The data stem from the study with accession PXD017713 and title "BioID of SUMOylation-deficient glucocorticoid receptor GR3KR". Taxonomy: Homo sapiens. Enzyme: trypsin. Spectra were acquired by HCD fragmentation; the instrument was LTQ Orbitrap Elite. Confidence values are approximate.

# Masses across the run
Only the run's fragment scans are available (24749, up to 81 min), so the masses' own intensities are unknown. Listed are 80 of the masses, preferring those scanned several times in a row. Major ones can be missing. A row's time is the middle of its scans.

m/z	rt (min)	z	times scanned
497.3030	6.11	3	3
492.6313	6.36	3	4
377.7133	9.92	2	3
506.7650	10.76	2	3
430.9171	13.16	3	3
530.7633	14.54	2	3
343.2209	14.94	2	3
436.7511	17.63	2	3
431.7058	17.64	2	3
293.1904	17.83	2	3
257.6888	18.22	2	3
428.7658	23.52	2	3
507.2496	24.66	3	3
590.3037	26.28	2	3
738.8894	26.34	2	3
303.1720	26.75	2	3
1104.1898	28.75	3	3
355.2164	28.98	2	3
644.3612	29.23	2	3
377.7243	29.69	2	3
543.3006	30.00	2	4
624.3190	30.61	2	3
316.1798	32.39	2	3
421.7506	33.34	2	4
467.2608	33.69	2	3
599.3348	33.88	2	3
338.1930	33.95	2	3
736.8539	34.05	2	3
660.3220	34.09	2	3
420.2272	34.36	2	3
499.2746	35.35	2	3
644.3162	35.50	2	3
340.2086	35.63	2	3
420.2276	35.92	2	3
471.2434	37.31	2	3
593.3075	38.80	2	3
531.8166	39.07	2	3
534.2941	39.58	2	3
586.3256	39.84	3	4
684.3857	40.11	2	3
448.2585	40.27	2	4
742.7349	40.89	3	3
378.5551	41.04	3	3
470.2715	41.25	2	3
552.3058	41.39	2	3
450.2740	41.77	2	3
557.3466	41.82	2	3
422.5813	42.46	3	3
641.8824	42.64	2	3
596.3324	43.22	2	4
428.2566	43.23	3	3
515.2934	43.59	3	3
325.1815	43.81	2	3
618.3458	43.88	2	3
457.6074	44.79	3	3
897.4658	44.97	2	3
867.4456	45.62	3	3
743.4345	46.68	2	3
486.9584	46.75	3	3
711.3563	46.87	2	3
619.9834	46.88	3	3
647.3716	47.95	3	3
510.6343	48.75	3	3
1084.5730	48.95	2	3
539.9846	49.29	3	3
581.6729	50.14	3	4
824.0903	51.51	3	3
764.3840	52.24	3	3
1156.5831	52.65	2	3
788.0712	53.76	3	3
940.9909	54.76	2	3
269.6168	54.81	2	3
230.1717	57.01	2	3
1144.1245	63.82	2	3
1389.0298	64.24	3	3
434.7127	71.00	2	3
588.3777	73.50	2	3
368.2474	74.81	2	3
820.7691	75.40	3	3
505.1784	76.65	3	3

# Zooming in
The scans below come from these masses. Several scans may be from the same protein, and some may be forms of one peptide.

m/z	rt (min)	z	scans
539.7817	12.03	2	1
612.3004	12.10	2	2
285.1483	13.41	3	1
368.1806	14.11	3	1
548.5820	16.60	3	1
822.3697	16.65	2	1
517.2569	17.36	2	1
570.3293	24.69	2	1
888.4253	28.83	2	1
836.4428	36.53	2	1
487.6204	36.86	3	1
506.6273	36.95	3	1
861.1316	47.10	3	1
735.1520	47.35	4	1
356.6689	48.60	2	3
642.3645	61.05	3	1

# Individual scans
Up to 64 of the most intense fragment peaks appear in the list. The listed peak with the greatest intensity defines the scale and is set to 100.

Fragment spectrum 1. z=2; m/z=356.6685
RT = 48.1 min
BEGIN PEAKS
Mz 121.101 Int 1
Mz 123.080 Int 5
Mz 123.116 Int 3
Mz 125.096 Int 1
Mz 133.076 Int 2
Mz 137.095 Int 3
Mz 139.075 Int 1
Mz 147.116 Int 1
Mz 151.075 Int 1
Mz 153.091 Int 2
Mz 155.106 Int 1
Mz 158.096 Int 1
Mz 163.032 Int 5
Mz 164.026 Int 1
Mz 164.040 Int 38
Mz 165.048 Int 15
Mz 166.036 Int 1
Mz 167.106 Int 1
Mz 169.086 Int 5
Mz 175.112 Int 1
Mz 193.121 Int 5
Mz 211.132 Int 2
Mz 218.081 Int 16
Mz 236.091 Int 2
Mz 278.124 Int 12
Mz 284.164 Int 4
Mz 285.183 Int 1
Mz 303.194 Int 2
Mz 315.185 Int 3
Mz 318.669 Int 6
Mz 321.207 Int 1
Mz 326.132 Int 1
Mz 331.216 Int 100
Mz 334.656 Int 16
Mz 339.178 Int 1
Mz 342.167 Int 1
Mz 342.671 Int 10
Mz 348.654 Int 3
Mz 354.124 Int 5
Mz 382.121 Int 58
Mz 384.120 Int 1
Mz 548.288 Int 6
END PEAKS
Candidates: no reliable match

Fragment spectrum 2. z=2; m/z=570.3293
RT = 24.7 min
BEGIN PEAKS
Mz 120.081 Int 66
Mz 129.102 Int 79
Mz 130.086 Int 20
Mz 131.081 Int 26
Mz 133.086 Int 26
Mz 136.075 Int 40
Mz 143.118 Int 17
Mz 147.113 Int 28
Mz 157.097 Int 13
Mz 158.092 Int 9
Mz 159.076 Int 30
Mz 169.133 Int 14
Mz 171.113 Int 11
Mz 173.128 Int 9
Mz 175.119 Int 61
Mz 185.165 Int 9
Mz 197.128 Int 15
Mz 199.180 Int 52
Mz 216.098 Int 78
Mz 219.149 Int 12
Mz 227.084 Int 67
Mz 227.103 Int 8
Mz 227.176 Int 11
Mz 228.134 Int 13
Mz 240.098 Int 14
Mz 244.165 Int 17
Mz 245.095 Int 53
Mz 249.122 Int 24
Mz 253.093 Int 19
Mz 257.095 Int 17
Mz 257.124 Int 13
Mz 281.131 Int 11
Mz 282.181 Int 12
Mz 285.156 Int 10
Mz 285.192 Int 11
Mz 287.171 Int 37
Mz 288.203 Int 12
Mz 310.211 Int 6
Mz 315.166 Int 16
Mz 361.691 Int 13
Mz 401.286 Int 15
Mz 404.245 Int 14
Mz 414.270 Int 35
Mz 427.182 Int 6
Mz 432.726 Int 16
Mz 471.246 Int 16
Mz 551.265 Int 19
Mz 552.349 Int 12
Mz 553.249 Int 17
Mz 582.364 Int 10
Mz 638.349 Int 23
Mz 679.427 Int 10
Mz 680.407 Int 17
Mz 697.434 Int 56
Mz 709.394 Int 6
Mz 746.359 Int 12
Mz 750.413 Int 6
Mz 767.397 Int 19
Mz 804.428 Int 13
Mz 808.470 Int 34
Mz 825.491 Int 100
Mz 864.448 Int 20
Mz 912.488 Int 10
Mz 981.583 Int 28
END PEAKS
Candidates:
* SAGVQQPALLR [near certain]
Ions assigned: 131.081 = a2 | 158.092 = y1-NH3 | 159.076 = b2 | 175.119 = y1 | 216.098 = b3 | 228.134 = int(AGV) | 282.181 = int(PAL) | 285.156 = int(GVQ) | 285.192 = y5^2 | 287.171 = a4 | 288.203 = y2 | 315.166 = b4 | 401.286 = y3 | 552.349 = y5-NH3 | 680.407 = y6-NH3 | 697.434 = y6 | 808.470 = y7-NH3 | 825.491 = y7 | 981.583 = y9

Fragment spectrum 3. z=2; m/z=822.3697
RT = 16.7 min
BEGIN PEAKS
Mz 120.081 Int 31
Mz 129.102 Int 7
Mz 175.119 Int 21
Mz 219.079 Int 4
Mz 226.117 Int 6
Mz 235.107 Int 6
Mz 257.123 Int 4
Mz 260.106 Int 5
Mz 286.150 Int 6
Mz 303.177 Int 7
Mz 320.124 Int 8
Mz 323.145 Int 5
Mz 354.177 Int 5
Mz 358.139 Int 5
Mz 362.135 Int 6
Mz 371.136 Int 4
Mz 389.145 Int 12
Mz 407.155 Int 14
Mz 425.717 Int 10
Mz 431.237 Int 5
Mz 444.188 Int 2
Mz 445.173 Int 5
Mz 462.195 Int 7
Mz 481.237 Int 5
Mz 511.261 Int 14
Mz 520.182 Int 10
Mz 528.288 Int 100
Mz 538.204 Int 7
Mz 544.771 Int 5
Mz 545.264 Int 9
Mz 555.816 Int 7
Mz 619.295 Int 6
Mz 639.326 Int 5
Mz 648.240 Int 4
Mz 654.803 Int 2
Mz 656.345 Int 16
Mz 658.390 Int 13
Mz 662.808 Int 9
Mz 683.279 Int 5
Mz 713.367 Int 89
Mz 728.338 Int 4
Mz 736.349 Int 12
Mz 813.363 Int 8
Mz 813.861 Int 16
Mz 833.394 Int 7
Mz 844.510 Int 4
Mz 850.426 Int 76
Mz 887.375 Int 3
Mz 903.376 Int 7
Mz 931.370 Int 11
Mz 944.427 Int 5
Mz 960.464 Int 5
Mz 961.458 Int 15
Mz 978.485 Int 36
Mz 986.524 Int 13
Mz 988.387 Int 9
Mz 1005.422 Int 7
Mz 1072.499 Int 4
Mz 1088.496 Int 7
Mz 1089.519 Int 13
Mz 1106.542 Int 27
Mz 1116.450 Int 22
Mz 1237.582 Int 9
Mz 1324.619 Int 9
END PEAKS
Candidates:
* GDFSMQQHGQPQQR [near certain]
Ions assigned: 120.081 = F immonium | 175.119 = y1 | 219.079 = int(SM) | 226.117 = int(QP) | 235.107 = int(FS) | 257.123 = int(QQ) | 260.106 = int(MQ) | 286.150 = y2-NH3 | 303.177 = y2 | 320.124 = b3 | 323.145 = int(QHG) | 354.177 = int(QPQ) | 389.145 = b4-H2O | 407.155 = b4 | 425.717 = y7^2 | 431.237 = y3 | 481.237 = y8-NH3^2 | 511.261 = y4-NH3 | 520.182 = b5-H2O | 528.288 = y4 | 545.264 = y9-NH3^2 | 619.295 = y10^2 | 648.240 = b6-H2O | 656.345 = y5 | 662.808 = y11^2 | 713.367 = y6 | 736.349 = y12^2 | 813.363 = precursor-H2O^2 | 813.861 = precursor-NH3^2 | 833.394 = y7-NH3 | 850.426 = y7 | 903.376 = a8 | 931.370 = b8 | 961.458 = y8-NH3 | 978.485 = y8 | 988.387 = b9 | 1089.519 = y9-NH3 | 1106.542 = y9 | 1116.450 = b10 | 1237.582 = y10 | 1324.619 = y11

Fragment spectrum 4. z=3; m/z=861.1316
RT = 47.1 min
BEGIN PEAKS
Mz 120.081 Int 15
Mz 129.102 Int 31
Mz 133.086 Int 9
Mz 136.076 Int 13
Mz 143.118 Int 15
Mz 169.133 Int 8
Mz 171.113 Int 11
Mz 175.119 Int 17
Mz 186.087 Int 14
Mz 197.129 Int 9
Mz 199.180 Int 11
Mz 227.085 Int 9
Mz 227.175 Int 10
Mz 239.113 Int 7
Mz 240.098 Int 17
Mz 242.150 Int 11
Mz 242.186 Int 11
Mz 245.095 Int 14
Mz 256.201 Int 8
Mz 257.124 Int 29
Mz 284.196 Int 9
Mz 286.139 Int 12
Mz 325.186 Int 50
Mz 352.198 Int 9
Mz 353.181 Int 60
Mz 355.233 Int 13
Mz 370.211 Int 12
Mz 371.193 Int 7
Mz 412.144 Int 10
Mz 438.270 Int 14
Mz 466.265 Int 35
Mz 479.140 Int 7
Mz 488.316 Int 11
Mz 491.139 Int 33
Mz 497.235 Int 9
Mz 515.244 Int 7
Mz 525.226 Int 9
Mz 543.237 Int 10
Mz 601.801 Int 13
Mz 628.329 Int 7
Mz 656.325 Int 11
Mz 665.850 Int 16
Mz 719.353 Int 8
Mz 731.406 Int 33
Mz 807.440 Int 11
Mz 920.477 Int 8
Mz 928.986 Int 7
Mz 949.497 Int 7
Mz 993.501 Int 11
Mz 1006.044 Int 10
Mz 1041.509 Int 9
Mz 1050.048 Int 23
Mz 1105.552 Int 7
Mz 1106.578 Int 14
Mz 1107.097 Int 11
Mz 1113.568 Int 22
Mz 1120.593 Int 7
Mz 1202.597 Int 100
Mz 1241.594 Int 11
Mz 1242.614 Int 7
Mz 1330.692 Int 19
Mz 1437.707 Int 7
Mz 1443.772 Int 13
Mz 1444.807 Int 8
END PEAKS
Candidates:
* QGALLLEQDGIIKPWM(+57.02)GGEISLR [likely]
* QGALLLEQDGIIKPWMGGE(+57.02)ISLR [long shot]
Same sequence; the site is what is uncertain.
Ions assigned under the best match: 143.118 = int(GI-CO) | 171.113 = int(GI) | 175.119 = y1 | 186.087 = b2 | 199.180 = int(LL-CO) | 227.175 = int(LL) | 239.113 = b3-H2O | 240.098 = b3-NH3 | 242.150 = int(GAL) | 242.186 = int(IK) | 257.124 = b3 | 284.196 = int(GII) | 286.139 = int(DGI) | 352.198 = b4-H2O | 353.181 = b4-NH3 | 355.233 = int(GALL) | 370.211 = b4 | 371.193 = int(LEQ) | 466.265 = b5-NH3 | 488.316 = y4 | 601.801 = y10^2 | 665.850 = y11^2 | 731.406 = y7 | 807.440 = y14^2 | 920.477 = y16-NH3^2 | 928.986 = y16^2 | 993.501 = y17^2 | 1050.048 = y18^2 | 1105.552 = y9 | 1106.578 = y19^2 | 1120.593 = b11-H2O | 1202.597 = y10 | 1330.692 = y11 | 1443.772 = y12

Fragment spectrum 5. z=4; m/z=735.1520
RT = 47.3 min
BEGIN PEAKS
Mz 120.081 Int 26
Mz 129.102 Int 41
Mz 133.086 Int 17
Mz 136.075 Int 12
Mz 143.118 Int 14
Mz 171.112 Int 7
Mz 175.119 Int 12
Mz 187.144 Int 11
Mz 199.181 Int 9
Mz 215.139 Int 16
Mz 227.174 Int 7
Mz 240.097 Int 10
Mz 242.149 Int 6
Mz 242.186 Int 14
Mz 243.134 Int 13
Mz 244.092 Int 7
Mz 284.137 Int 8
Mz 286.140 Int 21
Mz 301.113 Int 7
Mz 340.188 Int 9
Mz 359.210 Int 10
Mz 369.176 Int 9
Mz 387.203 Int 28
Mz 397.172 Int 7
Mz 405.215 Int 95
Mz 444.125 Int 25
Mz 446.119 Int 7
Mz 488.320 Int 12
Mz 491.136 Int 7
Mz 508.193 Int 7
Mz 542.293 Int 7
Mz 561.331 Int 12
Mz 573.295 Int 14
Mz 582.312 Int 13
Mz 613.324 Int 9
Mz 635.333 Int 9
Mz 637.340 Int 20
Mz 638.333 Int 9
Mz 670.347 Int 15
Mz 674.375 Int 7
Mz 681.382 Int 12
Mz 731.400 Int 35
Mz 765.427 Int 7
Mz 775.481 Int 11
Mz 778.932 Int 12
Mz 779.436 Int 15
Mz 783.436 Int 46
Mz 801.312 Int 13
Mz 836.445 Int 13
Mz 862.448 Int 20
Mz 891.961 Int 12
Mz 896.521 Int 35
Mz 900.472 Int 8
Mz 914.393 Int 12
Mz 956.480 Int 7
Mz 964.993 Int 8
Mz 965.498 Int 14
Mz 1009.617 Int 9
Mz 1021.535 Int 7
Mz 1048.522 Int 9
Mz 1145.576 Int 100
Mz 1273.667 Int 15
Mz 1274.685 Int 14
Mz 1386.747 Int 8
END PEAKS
Candidates:
* GIDKQGALLLEQDGIIKPWMGGEISLR [near certain]
Ions assigned: 143.118 = a2 | 171.112 = b2 | 175.119 = y1 | 199.181 = int(LL-CO) | 215.139 = int(LE-CO) | 227.174 = int(LL) | 242.149 = int(GAL) | 242.186 = int(IK) | 243.134 = int(LE) | 244.092 = int(QD) | 284.137 = int(PW) | 286.140 = b3 | 301.113 = int(QDG) | 488.320 = y4 | 542.293 = b5 | 573.295 = y10^2 | 637.340 = y11^2 | 670.347 = b7 | 674.375 = y6 | 731.400 = y7 | 765.427 = b8-H2O | 778.932 = y14^2 | 779.436 = y14^2 isotope | 783.436 = b8 | 836.445 = y15^2 | 862.448 = y8 | 891.961 = y16-NH3^2 | 896.521 = b9 | 900.472 = y16^2 | 956.480 = y17-NH3^2 | 964.993 = y17^2 | 965.498 = y17^2 isotope | 1009.617 = b10 | 1021.535 = y18^2 | 1048.522 = y9 | 1145.576 = y10 | 1273.667 = y11 | 1386.747 = y12

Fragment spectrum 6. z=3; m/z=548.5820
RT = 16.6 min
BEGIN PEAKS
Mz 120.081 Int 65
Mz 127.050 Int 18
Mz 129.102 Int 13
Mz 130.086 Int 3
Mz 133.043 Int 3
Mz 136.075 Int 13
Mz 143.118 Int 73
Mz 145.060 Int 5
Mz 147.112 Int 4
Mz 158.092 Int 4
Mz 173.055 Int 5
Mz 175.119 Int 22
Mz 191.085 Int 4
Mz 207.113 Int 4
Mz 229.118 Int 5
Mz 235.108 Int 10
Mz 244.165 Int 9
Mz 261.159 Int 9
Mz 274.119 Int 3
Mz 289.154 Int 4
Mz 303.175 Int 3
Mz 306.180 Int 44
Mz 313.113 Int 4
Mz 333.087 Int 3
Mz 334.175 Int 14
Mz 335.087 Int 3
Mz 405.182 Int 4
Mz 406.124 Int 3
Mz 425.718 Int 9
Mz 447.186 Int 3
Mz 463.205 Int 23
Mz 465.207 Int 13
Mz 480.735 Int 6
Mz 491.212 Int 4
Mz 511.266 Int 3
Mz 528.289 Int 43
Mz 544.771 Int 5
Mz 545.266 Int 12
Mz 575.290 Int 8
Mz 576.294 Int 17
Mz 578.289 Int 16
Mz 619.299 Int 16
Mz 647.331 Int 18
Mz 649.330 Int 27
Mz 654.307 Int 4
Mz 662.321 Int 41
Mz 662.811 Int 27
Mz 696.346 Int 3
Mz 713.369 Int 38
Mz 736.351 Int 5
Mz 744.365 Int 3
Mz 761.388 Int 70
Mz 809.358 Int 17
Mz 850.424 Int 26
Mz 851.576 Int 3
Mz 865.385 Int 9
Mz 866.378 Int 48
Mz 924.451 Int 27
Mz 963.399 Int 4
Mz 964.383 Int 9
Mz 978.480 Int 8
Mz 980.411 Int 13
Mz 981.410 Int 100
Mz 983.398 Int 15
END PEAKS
Same neutral mass as scan 3, at another charge and at about the same time. The peaks in common include that scan's y4, y6, y7, y7^2, y8, y10^2, y11^2 and y12^2.
Candidates:
* GDFSMQQHGQPQQR [near certain]
Ions assigned: 120.081 = F immonium | 145.060 = a2 | 158.092 = y1-NH3 | 173.055 = b2 | 175.119 = y1 | 303.175 = y2 | 425.718 = y7^2 | 511.266 = y4-NH3 | 528.289 = y4 | 545.266 = y9-NH3^2 | 619.299 = y10^2 | 654.307 = y11-NH3^2 | 662.811 = y11^2 | 696.346 = y6-NH3 | 713.369 = y6 | 736.351 = y12^2 | 850.424 = y7 | 978.480 = y8

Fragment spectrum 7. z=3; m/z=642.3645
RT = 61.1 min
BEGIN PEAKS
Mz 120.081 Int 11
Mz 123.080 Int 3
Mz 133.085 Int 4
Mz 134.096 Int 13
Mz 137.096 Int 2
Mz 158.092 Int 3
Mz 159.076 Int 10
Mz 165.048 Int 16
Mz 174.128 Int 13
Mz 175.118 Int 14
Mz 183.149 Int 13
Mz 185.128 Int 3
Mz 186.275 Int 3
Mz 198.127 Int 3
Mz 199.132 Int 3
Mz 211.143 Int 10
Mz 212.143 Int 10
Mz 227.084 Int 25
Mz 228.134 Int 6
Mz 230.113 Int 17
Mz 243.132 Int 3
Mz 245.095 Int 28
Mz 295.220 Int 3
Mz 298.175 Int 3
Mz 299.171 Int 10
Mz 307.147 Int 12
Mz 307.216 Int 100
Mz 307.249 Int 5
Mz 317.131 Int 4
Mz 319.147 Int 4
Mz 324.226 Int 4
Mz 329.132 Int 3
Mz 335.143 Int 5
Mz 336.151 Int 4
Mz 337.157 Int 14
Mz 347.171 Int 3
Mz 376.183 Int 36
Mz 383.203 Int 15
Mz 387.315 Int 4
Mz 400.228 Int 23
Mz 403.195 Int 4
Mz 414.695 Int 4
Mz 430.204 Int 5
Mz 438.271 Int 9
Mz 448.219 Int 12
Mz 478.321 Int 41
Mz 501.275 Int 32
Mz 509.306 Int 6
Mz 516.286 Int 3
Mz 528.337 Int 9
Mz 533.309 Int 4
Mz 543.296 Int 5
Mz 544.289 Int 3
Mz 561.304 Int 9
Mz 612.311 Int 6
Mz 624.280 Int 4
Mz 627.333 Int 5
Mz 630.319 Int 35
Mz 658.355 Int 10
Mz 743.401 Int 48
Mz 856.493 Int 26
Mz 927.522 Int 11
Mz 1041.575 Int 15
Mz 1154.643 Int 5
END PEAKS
Candidates:
* TGAFALPILNALLETPQR [near certain]
Ions assigned: 120.081 = F immonium | 158.092 = y1-NH3 | 159.076 = b2 | 175.118 = y1 | 183.149 = int(LP-CO) | 185.128 = int(AL) | 211.143 = int(LP) | 228.134 = int(LN) | 230.113 = b3 | 243.132 = int(LE) | 299.171 = int(LNA) | 307.147 = y5-NH3^2 | 324.226 = int(LPI) | 347.171 = int(GAFA) | 383.203 = y3-NH3 | 400.228 = y3 | 430.204 = b5-H2O | 438.271 = int(PILN) | 448.219 = b5 | 501.275 = y4 | 509.306 = int(PILNA) | 533.309 = a6 | 543.296 = b6-H2O | 561.304 = b6 | 612.311 = y5-H2O | 630.319 = y5 | 658.355 = b7 | 743.401 = y6 | 856.493 = y7 | 927.522 = y8 | 1041.575 = y9 | 1154.643 = y10

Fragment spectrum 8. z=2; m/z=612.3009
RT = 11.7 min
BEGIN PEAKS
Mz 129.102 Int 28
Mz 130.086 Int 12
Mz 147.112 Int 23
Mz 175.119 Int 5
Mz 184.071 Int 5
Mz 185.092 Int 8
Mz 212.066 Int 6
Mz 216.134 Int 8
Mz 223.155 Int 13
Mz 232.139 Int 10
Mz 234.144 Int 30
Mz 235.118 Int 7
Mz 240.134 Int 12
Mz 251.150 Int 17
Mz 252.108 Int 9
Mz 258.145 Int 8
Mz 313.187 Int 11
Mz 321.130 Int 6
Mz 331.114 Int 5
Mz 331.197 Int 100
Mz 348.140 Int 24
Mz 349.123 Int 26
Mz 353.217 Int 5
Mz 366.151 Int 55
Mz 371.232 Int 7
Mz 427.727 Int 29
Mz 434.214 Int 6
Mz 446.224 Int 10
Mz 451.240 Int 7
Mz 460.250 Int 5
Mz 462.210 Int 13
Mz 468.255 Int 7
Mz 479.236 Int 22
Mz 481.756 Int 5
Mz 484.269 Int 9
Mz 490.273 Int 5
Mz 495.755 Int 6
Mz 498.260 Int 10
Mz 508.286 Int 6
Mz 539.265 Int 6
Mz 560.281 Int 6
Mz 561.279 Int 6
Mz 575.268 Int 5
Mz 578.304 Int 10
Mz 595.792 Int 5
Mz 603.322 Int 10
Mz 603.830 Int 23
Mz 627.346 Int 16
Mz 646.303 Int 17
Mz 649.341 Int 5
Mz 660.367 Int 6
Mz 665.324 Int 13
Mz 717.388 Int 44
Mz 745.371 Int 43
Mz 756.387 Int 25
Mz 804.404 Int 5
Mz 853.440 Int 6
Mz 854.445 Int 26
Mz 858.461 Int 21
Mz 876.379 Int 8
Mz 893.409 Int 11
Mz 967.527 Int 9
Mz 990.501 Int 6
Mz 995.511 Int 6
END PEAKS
Candidates:
* NNHIVAEDPSK [near certain]
Ions assigned: 129.102 = y1-H2O | 130.086 = y1-NH3 | 147.112 = y1 | 185.092 = int(PS) | 212.066 = b2-NH3 | 216.134 = y2-H2O | 223.155 = int(HI-CO) | 234.144 = y2 | 251.150 = int(HI) | 252.108 = int(NH) | 313.187 = y3-H2O | 331.197 = y3 | 348.140 = b3-H2O | 349.123 = b3-NH3 | 366.151 = b3 | 446.224 = y4 | 451.240 = a4 | 462.210 = b4-NH3 | 479.236 = b4 | 498.260 = y9^2 | 561.279 = b5-NH3 | 575.268 = y5 | 578.304 = b5 | 646.303 = y6 | 649.341 = b6 | 745.371 = y7 | 858.461 = y8 | 876.379 = b8-NH3 | 893.409 = b8 | 995.511 = y9

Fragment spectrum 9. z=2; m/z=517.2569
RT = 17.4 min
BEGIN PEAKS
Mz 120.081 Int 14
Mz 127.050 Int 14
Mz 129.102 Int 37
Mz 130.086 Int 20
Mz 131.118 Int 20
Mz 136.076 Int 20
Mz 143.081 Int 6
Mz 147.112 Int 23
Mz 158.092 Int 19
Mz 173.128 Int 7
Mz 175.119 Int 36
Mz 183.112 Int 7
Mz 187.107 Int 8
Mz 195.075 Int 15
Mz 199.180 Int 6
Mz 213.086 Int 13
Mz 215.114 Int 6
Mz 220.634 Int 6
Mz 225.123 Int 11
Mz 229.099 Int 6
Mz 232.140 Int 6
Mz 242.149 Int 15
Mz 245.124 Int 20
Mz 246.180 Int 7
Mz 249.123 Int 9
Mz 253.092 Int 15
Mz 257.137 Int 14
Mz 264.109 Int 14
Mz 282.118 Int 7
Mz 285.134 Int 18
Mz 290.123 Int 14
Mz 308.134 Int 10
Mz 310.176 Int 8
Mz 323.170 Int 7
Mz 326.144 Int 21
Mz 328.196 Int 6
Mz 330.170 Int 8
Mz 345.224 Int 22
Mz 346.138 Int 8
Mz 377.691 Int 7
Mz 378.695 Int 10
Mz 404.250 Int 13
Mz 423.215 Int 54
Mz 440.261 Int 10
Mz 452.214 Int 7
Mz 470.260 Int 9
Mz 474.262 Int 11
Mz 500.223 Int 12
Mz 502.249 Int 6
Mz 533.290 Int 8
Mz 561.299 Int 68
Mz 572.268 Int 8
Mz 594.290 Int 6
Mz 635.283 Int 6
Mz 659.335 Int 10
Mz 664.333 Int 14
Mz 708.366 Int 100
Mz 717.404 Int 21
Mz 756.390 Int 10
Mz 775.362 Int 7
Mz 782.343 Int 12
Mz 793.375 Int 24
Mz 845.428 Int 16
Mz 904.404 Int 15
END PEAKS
Candidates:
* STHFSEIGR [near certain]
Ions assigned: 120.081 = F immonium | 158.092 = y1-NH3 | 175.119 = y1 | 215.114 = y2-NH3 | 232.140 = y2 | 308.134 = b3-H2O | 326.144 = b3 | 328.196 = y3-NH3 | 345.224 = y3 | 423.215 = y7^2 | 474.262 = y4 | 561.299 = y5 | 708.366 = y6 | 845.428 = y7

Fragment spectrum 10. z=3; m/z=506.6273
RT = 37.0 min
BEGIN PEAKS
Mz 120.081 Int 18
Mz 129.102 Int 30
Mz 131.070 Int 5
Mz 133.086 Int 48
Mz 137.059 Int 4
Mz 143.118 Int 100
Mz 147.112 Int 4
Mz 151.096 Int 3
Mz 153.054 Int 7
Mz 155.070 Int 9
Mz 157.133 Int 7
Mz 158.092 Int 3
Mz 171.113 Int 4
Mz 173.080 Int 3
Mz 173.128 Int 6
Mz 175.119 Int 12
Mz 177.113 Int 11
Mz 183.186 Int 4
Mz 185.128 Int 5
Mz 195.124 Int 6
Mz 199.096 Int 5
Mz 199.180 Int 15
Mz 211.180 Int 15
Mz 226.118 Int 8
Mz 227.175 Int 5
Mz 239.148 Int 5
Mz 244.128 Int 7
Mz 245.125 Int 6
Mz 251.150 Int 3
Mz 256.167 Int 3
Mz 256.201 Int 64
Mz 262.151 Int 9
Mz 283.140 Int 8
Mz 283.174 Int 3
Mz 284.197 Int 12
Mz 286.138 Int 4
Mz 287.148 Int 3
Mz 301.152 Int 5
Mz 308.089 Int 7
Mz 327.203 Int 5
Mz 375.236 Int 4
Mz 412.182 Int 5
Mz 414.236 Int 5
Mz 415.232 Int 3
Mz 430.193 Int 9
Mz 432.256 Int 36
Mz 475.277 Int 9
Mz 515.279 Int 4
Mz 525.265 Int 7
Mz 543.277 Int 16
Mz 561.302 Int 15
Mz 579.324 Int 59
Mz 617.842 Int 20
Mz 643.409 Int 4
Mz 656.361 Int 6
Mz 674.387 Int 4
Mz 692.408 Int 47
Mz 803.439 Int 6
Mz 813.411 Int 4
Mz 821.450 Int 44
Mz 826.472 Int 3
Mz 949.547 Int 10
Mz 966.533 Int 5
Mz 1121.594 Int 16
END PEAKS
Candidates:
* (+57.02)-LIIGDKEIFGISR [very likely]
Ions assigned: 120.081 = F immonium | 143.118 = a1 | 158.092 = y1-NH3 | 171.113 = b1 | 175.119 = y1 | 199.180 = int(II-CO) | 227.175 = int(II) | 244.128 = int(DK) | 245.125 = y2-NH3 | 256.201 = a2 | 262.151 = y2 | 284.197 = b2 | 286.138 = int(IGD) | 301.152 = int(GDK) | 375.236 = y3 | 414.236 = int(IGDK) | 415.232 = y4-NH3 | 430.193 = int(GDKE) | 432.256 = y4 | 475.277 = y8^2 | 561.302 = y10^2 | 579.324 = y5 | 617.842 = y11^2 | 674.387 = y12^2 | 692.408 = y6 | 803.439 = y7-H2O | 821.450 = y7 | 826.472 = b7 | 949.547 = y8 | 1121.594 = y10

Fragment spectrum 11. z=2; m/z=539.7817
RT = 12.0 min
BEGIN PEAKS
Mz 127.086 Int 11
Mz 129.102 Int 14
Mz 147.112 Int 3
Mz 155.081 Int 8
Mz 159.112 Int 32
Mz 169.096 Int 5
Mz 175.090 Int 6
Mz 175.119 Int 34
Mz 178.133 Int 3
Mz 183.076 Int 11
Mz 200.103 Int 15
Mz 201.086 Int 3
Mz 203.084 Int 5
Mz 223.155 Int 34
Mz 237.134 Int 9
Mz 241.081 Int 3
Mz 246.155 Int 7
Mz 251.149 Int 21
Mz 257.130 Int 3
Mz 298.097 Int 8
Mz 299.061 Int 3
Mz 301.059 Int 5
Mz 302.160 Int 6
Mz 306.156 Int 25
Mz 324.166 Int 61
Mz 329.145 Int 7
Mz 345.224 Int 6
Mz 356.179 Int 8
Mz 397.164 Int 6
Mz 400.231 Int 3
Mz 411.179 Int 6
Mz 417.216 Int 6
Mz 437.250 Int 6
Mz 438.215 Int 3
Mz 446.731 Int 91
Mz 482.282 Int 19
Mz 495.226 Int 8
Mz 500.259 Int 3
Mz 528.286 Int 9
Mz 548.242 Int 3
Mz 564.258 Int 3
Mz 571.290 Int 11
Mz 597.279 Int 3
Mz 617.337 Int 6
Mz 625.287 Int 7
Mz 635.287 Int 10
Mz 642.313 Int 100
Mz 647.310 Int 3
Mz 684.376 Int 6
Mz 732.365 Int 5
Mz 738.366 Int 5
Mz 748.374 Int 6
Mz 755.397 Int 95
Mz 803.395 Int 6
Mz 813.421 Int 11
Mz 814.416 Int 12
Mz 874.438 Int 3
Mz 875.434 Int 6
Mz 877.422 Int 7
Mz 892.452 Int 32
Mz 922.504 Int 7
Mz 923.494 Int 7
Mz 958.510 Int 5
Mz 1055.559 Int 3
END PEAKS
Candidates:
* SVHIC(+57.02)HVAR [near certain]
Ions assigned: 159.112 = a2 | 169.096 = b2-H2O | 175.119 = y1 | 223.155 = int(HI-CO) | 237.134 = int(VH) | 246.155 = y2 | 251.149 = int(HI) | 298.097 = int(C(+57.02)H) | 306.156 = b3-H2O | 324.166 = b3 | 345.224 = y3 | 397.164 = int(C(+57.02)HV) | 411.179 = int(HIC(+57.02)) | 437.250 = b4 | 438.215 = y7-NH3^2 | 446.731 = y7^2 | 482.282 = y4 | 548.242 = int(HIC(+57.02)H) | 597.279 = b5 | 625.287 = y5-NH3 | 642.313 = y5 | 738.366 = y6-NH3 | 755.397 = y6 | 875.434 = y7-NH3 | 892.452 = y7

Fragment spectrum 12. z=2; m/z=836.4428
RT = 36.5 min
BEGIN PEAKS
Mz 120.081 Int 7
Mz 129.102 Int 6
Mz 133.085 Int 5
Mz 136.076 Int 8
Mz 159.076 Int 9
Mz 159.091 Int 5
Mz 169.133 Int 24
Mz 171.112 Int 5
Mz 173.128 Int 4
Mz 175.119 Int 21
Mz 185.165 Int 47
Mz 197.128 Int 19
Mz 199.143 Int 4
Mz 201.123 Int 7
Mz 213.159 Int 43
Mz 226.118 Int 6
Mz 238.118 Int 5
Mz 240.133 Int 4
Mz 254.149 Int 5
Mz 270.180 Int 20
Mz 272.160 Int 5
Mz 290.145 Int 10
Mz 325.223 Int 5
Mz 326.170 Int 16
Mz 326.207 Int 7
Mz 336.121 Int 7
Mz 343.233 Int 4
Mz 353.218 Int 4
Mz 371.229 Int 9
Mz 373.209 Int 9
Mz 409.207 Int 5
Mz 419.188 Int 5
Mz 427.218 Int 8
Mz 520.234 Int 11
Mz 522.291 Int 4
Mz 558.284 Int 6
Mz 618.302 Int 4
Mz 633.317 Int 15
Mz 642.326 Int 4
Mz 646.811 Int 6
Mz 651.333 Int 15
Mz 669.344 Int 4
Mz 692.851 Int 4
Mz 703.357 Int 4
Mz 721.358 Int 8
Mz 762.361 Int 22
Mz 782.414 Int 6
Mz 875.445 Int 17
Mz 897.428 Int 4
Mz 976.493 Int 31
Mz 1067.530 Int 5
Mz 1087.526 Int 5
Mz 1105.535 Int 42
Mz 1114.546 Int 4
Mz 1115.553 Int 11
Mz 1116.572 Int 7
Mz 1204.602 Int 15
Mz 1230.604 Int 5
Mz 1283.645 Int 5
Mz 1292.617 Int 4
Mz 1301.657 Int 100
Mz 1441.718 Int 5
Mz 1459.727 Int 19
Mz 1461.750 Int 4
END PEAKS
Candidates:
* VLGTPVETIELTEDR [near certain]
Ions assigned: 159.076 = int(GT) | 169.133 = int(PV-CO) | 171.112 = int(LG) | 175.119 = y1 | 185.165 = a2 | 197.128 = int(PV) | 213.159 = b2 | 254.149 = int(LGT-H2O) | 270.180 = b3 | 272.160 = int(LGT) | 290.145 = y2 | 326.170 = int(PVE) | 343.233 = a4 | 353.218 = b4-H2O | 371.229 = b4 | 419.188 = y3 | 427.218 = int(TPVE) | 520.234 = y4 | 633.317 = y5 | 642.326 = y11-H2O^2 | 651.333 = y11^2 | 669.344 = int(PVETIE) | 692.851 = y12-H2O^2 | 721.358 = y13-H2O^2 | 762.361 = y6 | 875.445 = y7 | 976.493 = y8 | 1087.526 = y9-H2O | 1105.535 = y9 | 1204.602 = y10 | 1283.645 = y11-H2O | 1301.657 = y11 | 1441.718 = y13-H2O | 1459.727 = y13

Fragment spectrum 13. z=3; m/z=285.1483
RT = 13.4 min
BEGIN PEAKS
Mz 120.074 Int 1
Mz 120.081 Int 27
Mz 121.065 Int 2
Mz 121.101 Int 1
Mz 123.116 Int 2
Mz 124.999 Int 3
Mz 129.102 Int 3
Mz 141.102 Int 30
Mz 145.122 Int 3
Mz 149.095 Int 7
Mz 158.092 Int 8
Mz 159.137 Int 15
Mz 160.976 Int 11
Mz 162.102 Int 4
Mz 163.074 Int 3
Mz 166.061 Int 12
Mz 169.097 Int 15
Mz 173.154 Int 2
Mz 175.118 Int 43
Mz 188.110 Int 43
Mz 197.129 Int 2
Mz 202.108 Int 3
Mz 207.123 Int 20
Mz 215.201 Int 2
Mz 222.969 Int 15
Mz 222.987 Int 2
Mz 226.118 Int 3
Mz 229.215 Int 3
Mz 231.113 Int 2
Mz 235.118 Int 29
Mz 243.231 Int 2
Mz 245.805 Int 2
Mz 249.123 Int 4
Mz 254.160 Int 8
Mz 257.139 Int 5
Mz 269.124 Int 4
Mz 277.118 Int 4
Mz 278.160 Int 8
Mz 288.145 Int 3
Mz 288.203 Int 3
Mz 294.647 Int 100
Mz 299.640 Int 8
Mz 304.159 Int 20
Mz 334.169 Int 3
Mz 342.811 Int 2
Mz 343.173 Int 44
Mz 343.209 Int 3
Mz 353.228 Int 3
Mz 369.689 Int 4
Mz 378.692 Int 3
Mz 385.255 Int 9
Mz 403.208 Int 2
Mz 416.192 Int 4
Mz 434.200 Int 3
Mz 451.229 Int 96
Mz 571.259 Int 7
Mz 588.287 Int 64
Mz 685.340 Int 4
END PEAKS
Candidates:
* PAPHFER [near certain]
Ions assigned: 120.081 = F immonium | 141.102 = a2 | 158.092 = y1-NH3 | 169.097 = b2 | 175.118 = y1 | 202.108 = b4^2 | 207.123 = int(PH-CO) | 226.118 = y3^2 | 235.118 = int(PH) | 249.123 = int(FE-CO) | 277.118 = int(FE) | 294.647 = y4^2 | 304.159 = y2 | 334.169 = y5-H2O^2 | 343.173 = y5^2 | 369.689 = y6-H2O^2 | 378.692 = y6^2 | 403.208 = b4 | 434.200 = y3-NH3 | 451.229 = y3 | 571.259 = y4-NH3 | 588.287 = y4 | 685.340 = y5

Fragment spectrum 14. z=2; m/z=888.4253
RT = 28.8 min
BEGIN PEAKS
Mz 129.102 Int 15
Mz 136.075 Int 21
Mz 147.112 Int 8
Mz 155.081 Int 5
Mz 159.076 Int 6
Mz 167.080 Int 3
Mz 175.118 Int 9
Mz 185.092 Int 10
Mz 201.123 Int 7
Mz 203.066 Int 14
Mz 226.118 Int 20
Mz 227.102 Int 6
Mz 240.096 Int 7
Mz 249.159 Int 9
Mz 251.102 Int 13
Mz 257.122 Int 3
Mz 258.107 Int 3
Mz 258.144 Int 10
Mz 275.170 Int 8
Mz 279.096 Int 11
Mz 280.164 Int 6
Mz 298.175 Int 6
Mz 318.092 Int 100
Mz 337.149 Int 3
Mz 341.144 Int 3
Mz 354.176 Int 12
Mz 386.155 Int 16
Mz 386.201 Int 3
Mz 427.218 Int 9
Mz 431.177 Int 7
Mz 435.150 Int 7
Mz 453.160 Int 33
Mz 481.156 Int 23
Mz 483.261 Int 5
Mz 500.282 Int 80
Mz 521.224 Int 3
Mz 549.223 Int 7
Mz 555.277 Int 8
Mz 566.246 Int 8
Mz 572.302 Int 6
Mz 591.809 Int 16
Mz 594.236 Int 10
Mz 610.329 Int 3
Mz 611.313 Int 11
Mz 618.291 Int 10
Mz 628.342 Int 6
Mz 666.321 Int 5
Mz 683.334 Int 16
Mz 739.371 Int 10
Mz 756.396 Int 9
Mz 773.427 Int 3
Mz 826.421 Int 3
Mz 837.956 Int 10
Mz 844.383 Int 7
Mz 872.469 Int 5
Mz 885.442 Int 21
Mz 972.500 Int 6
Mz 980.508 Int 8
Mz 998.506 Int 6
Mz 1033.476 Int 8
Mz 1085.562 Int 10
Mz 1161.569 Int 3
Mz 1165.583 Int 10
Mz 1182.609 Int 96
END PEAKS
Candidates:
* SDDYLPSIEQQPQQK [near certain]
Ions assigned: 129.102 = y1-H2O | 136.075 = Y immonium | 147.112 = y1 | 167.080 = int(PS-H2O) | 185.092 = int(PS) | 201.123 = int(SI) | 203.066 = b2 | 226.118 = int(QP) | 240.096 = int(EQ-H2O) | 251.102 = int(DY-CO) | 257.122 = int(QQ) | 258.107 = int(EQ) | 258.144 = y2-NH3 | 275.170 = y2 | 279.096 = int(DY) | 280.164 = int(LPS-H2O) | 298.175 = int(LPS) | 318.092 = b3 | 354.176 = int(QQP) | 386.201 = y3-NH3 | 427.218 = int(PSIE) | 453.160 = a4 | 481.156 = b4 | 483.261 = y4-NH3 | 500.282 = y4 | 555.277 = int(PSIEQ) | 566.246 = a5 | 591.809 = y10^2 | 594.236 = b5 | 611.313 = y5-NH3 | 628.342 = y5 | 683.334 = int(PSIEQQ) | 739.371 = y6-NH3 | 756.396 = y6 | 885.442 = y7 | 980.508 = y8-H2O | 1085.562 = y9 | 1165.583 = y10-NH3 | 1182.609 = y10

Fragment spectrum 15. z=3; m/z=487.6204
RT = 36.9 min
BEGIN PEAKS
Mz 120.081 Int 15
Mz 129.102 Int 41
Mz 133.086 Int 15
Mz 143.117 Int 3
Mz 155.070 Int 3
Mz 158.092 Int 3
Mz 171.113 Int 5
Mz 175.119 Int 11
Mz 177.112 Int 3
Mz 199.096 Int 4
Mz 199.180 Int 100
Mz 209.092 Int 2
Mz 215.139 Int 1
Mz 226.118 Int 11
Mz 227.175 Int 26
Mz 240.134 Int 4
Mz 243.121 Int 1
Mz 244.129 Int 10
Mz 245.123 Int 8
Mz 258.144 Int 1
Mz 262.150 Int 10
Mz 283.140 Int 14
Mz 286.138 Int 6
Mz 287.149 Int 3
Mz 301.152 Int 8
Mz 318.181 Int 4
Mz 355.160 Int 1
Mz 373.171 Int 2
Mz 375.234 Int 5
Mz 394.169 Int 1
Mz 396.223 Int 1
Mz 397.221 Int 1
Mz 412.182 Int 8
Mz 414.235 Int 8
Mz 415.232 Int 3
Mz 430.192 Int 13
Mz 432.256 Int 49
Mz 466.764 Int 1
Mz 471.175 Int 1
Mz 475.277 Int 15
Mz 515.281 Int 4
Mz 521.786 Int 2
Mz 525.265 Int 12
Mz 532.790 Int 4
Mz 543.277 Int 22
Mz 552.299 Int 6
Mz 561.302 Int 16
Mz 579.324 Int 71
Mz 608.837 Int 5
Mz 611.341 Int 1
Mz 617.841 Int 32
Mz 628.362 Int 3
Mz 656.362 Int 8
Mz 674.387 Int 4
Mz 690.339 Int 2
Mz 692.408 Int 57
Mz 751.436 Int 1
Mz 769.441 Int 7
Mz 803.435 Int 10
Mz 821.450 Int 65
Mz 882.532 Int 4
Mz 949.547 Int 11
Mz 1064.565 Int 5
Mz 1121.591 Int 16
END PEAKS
Against scan 10, this peptide measures about 57.02 Da lighter. The peaks in common include that scan's y6, y7, y8, y8^2, y10, y10^2, y11^2 and y12^2. Moved by the same mass: scan 10's b2 to 227.175, b7 to 769.441.
Candidates:
* LIIGDKEIFGISR [near certain]
Ions assigned: 120.081 = F immonium | 143.117 = int(IG-CO) | 158.092 = y1-NH3 | 171.113 = int(IG) | 175.119 = y1 | 199.180 = a2 | 227.175 = b2 | 240.134 = int(KE-H2O) | 244.129 = int(DK) | 245.123 = y2-NH3 | 258.144 = int(KE) | 262.150 = y2 | 286.138 = int(IGD) | 301.152 = int(GDK) | 318.181 = int(IFG) | 355.160 = int(DKE-H2O) | 373.171 = int(DKE) | 375.234 = y3 | 414.235 = int(IGDK) | 415.232 = y4-NH3 | 430.192 = int(GDKE) | 432.256 = y4 | 466.764 = y8-NH3^2 | 475.277 = y8^2 | 532.790 = y9^2 | 552.299 = y10-H2O^2 | 561.302 = y10^2 | 579.324 = y5 | 608.837 = y11-H2O^2 | 617.841 = y11^2 | 674.387 = y12^2 | 692.408 = y6 | 751.436 = b7-H2O | 769.441 = b7 | 803.435 = y7-H2O | 821.450 = y7 | 882.532 = b8 | 949.547 = y8 | 1064.565 = y9 | 1121.591 = y10

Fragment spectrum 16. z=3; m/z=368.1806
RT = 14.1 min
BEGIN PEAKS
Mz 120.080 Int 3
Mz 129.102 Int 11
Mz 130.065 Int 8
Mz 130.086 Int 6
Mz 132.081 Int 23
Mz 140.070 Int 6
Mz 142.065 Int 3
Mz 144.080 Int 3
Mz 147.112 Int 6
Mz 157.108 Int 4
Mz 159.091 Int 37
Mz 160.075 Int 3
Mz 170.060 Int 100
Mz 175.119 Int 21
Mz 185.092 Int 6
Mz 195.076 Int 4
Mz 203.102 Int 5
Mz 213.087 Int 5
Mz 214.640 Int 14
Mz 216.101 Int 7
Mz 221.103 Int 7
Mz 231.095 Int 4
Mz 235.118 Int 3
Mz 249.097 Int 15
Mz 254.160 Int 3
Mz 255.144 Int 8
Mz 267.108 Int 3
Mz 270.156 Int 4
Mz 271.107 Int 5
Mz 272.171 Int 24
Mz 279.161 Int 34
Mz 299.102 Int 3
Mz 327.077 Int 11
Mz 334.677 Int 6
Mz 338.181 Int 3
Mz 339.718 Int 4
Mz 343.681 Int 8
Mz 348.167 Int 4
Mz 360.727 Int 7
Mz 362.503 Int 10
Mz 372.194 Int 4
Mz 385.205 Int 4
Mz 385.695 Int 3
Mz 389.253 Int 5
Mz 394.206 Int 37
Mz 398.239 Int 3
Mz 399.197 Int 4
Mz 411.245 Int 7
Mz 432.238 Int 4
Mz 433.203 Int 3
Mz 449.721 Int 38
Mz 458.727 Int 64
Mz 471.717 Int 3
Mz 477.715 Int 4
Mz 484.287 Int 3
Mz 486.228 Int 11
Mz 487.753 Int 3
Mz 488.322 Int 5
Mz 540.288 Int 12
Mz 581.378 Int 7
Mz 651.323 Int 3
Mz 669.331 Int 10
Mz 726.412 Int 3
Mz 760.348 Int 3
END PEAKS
Candidates:
* WETEERPR [near certain]
Ions assigned: 157.108 = y1-H2O | 159.091 = W immonium | 175.119 = y1 | 203.102 = int(ET-CO) | 213.087 = int(ET-H2O) | 214.640 = y3^2 | 231.095 = int(ET) | 254.160 = y2-H2O | 255.144 = y2-NH3 | 270.156 = y4-H2O^2 | 272.171 = y2 | 279.161 = y4^2 | 334.677 = y5-H2O^2 | 343.681 = y5^2 | 362.503 = precursor-NH3^3 | 385.695 = y6-NH3^2 | 394.206 = y6^2 | 411.245 = y3-NH3 | 449.721 = y7-H2O^2 | 458.727 = y7^2 | 540.288 = y4-NH3 | 669.331 = y5-NH3

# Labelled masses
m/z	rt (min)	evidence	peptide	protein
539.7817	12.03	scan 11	SVHIC(+57.02)HVAR	CAD
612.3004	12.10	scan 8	NNHIVAEDPSK	CHD7
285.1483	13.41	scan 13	PAPHFER	EPB41L2 (or a close relative)
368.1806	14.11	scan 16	WETEERPR	PRDX4
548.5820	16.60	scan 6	GDFSMQQHGQPQQR	CHD7
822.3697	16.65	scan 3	GDFSMQQHGQPQQR	CHD7
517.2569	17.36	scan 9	STHFSEIGR	ZNF536
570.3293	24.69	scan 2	SAGVQQPALLR	ZNF536
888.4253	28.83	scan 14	SDDYLPSIEQQPQQK	CHD7
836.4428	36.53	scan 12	VLGTPVETIELTEDR	CAD
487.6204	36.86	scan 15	LIIGDKEIFGISR	birA of Escherichia coli, a contaminant
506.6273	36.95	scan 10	(+57.02)-LIIGDKEIFGISR	birA of Escherichia coli, a contaminant
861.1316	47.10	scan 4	QGALLLEQDGIIKPWM(+57.02)GGEISLR (uncertain)	birA of Escherichia coli, a contaminant, if the peptide is right
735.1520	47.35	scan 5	GIDKQGALLLEQDGIIKPWMGGEISLR	birA of Escherichia coli, a contaminant
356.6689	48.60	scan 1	unlabelled	-
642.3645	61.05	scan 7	TGAFALPILNALLETPQR	DDX47

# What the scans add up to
- Scans 2 and 9: 2 peptides of Zinc finger protein 536 (ZNF536, O15090). These scans cover residues 732-742 and 894-902 of its 1300 residues.
- Scans 3, 6, 8 and 14: 3 peptides of Chromodomain-helicase-DNA-binding protein 7 (CHD7, Q9P2D1). These scans cover residues 196-209, 583-597 and 603-613 of its 2997 residues.
- Scans 5, 10 and 15: 2 peptides of Bifunctional ligase/repressor BirA (birA, P06709, Escherichia coli), a common contaminant. These scans cover residues 278-317 of its 321 residues. Scan 4 may belong here too.
- Scans 11 and 12: 2 peptides of Multifunctional protein CAD (CAD, P27708). These scans cover residues 501-515 and 1609-1617 of its 2225 residues.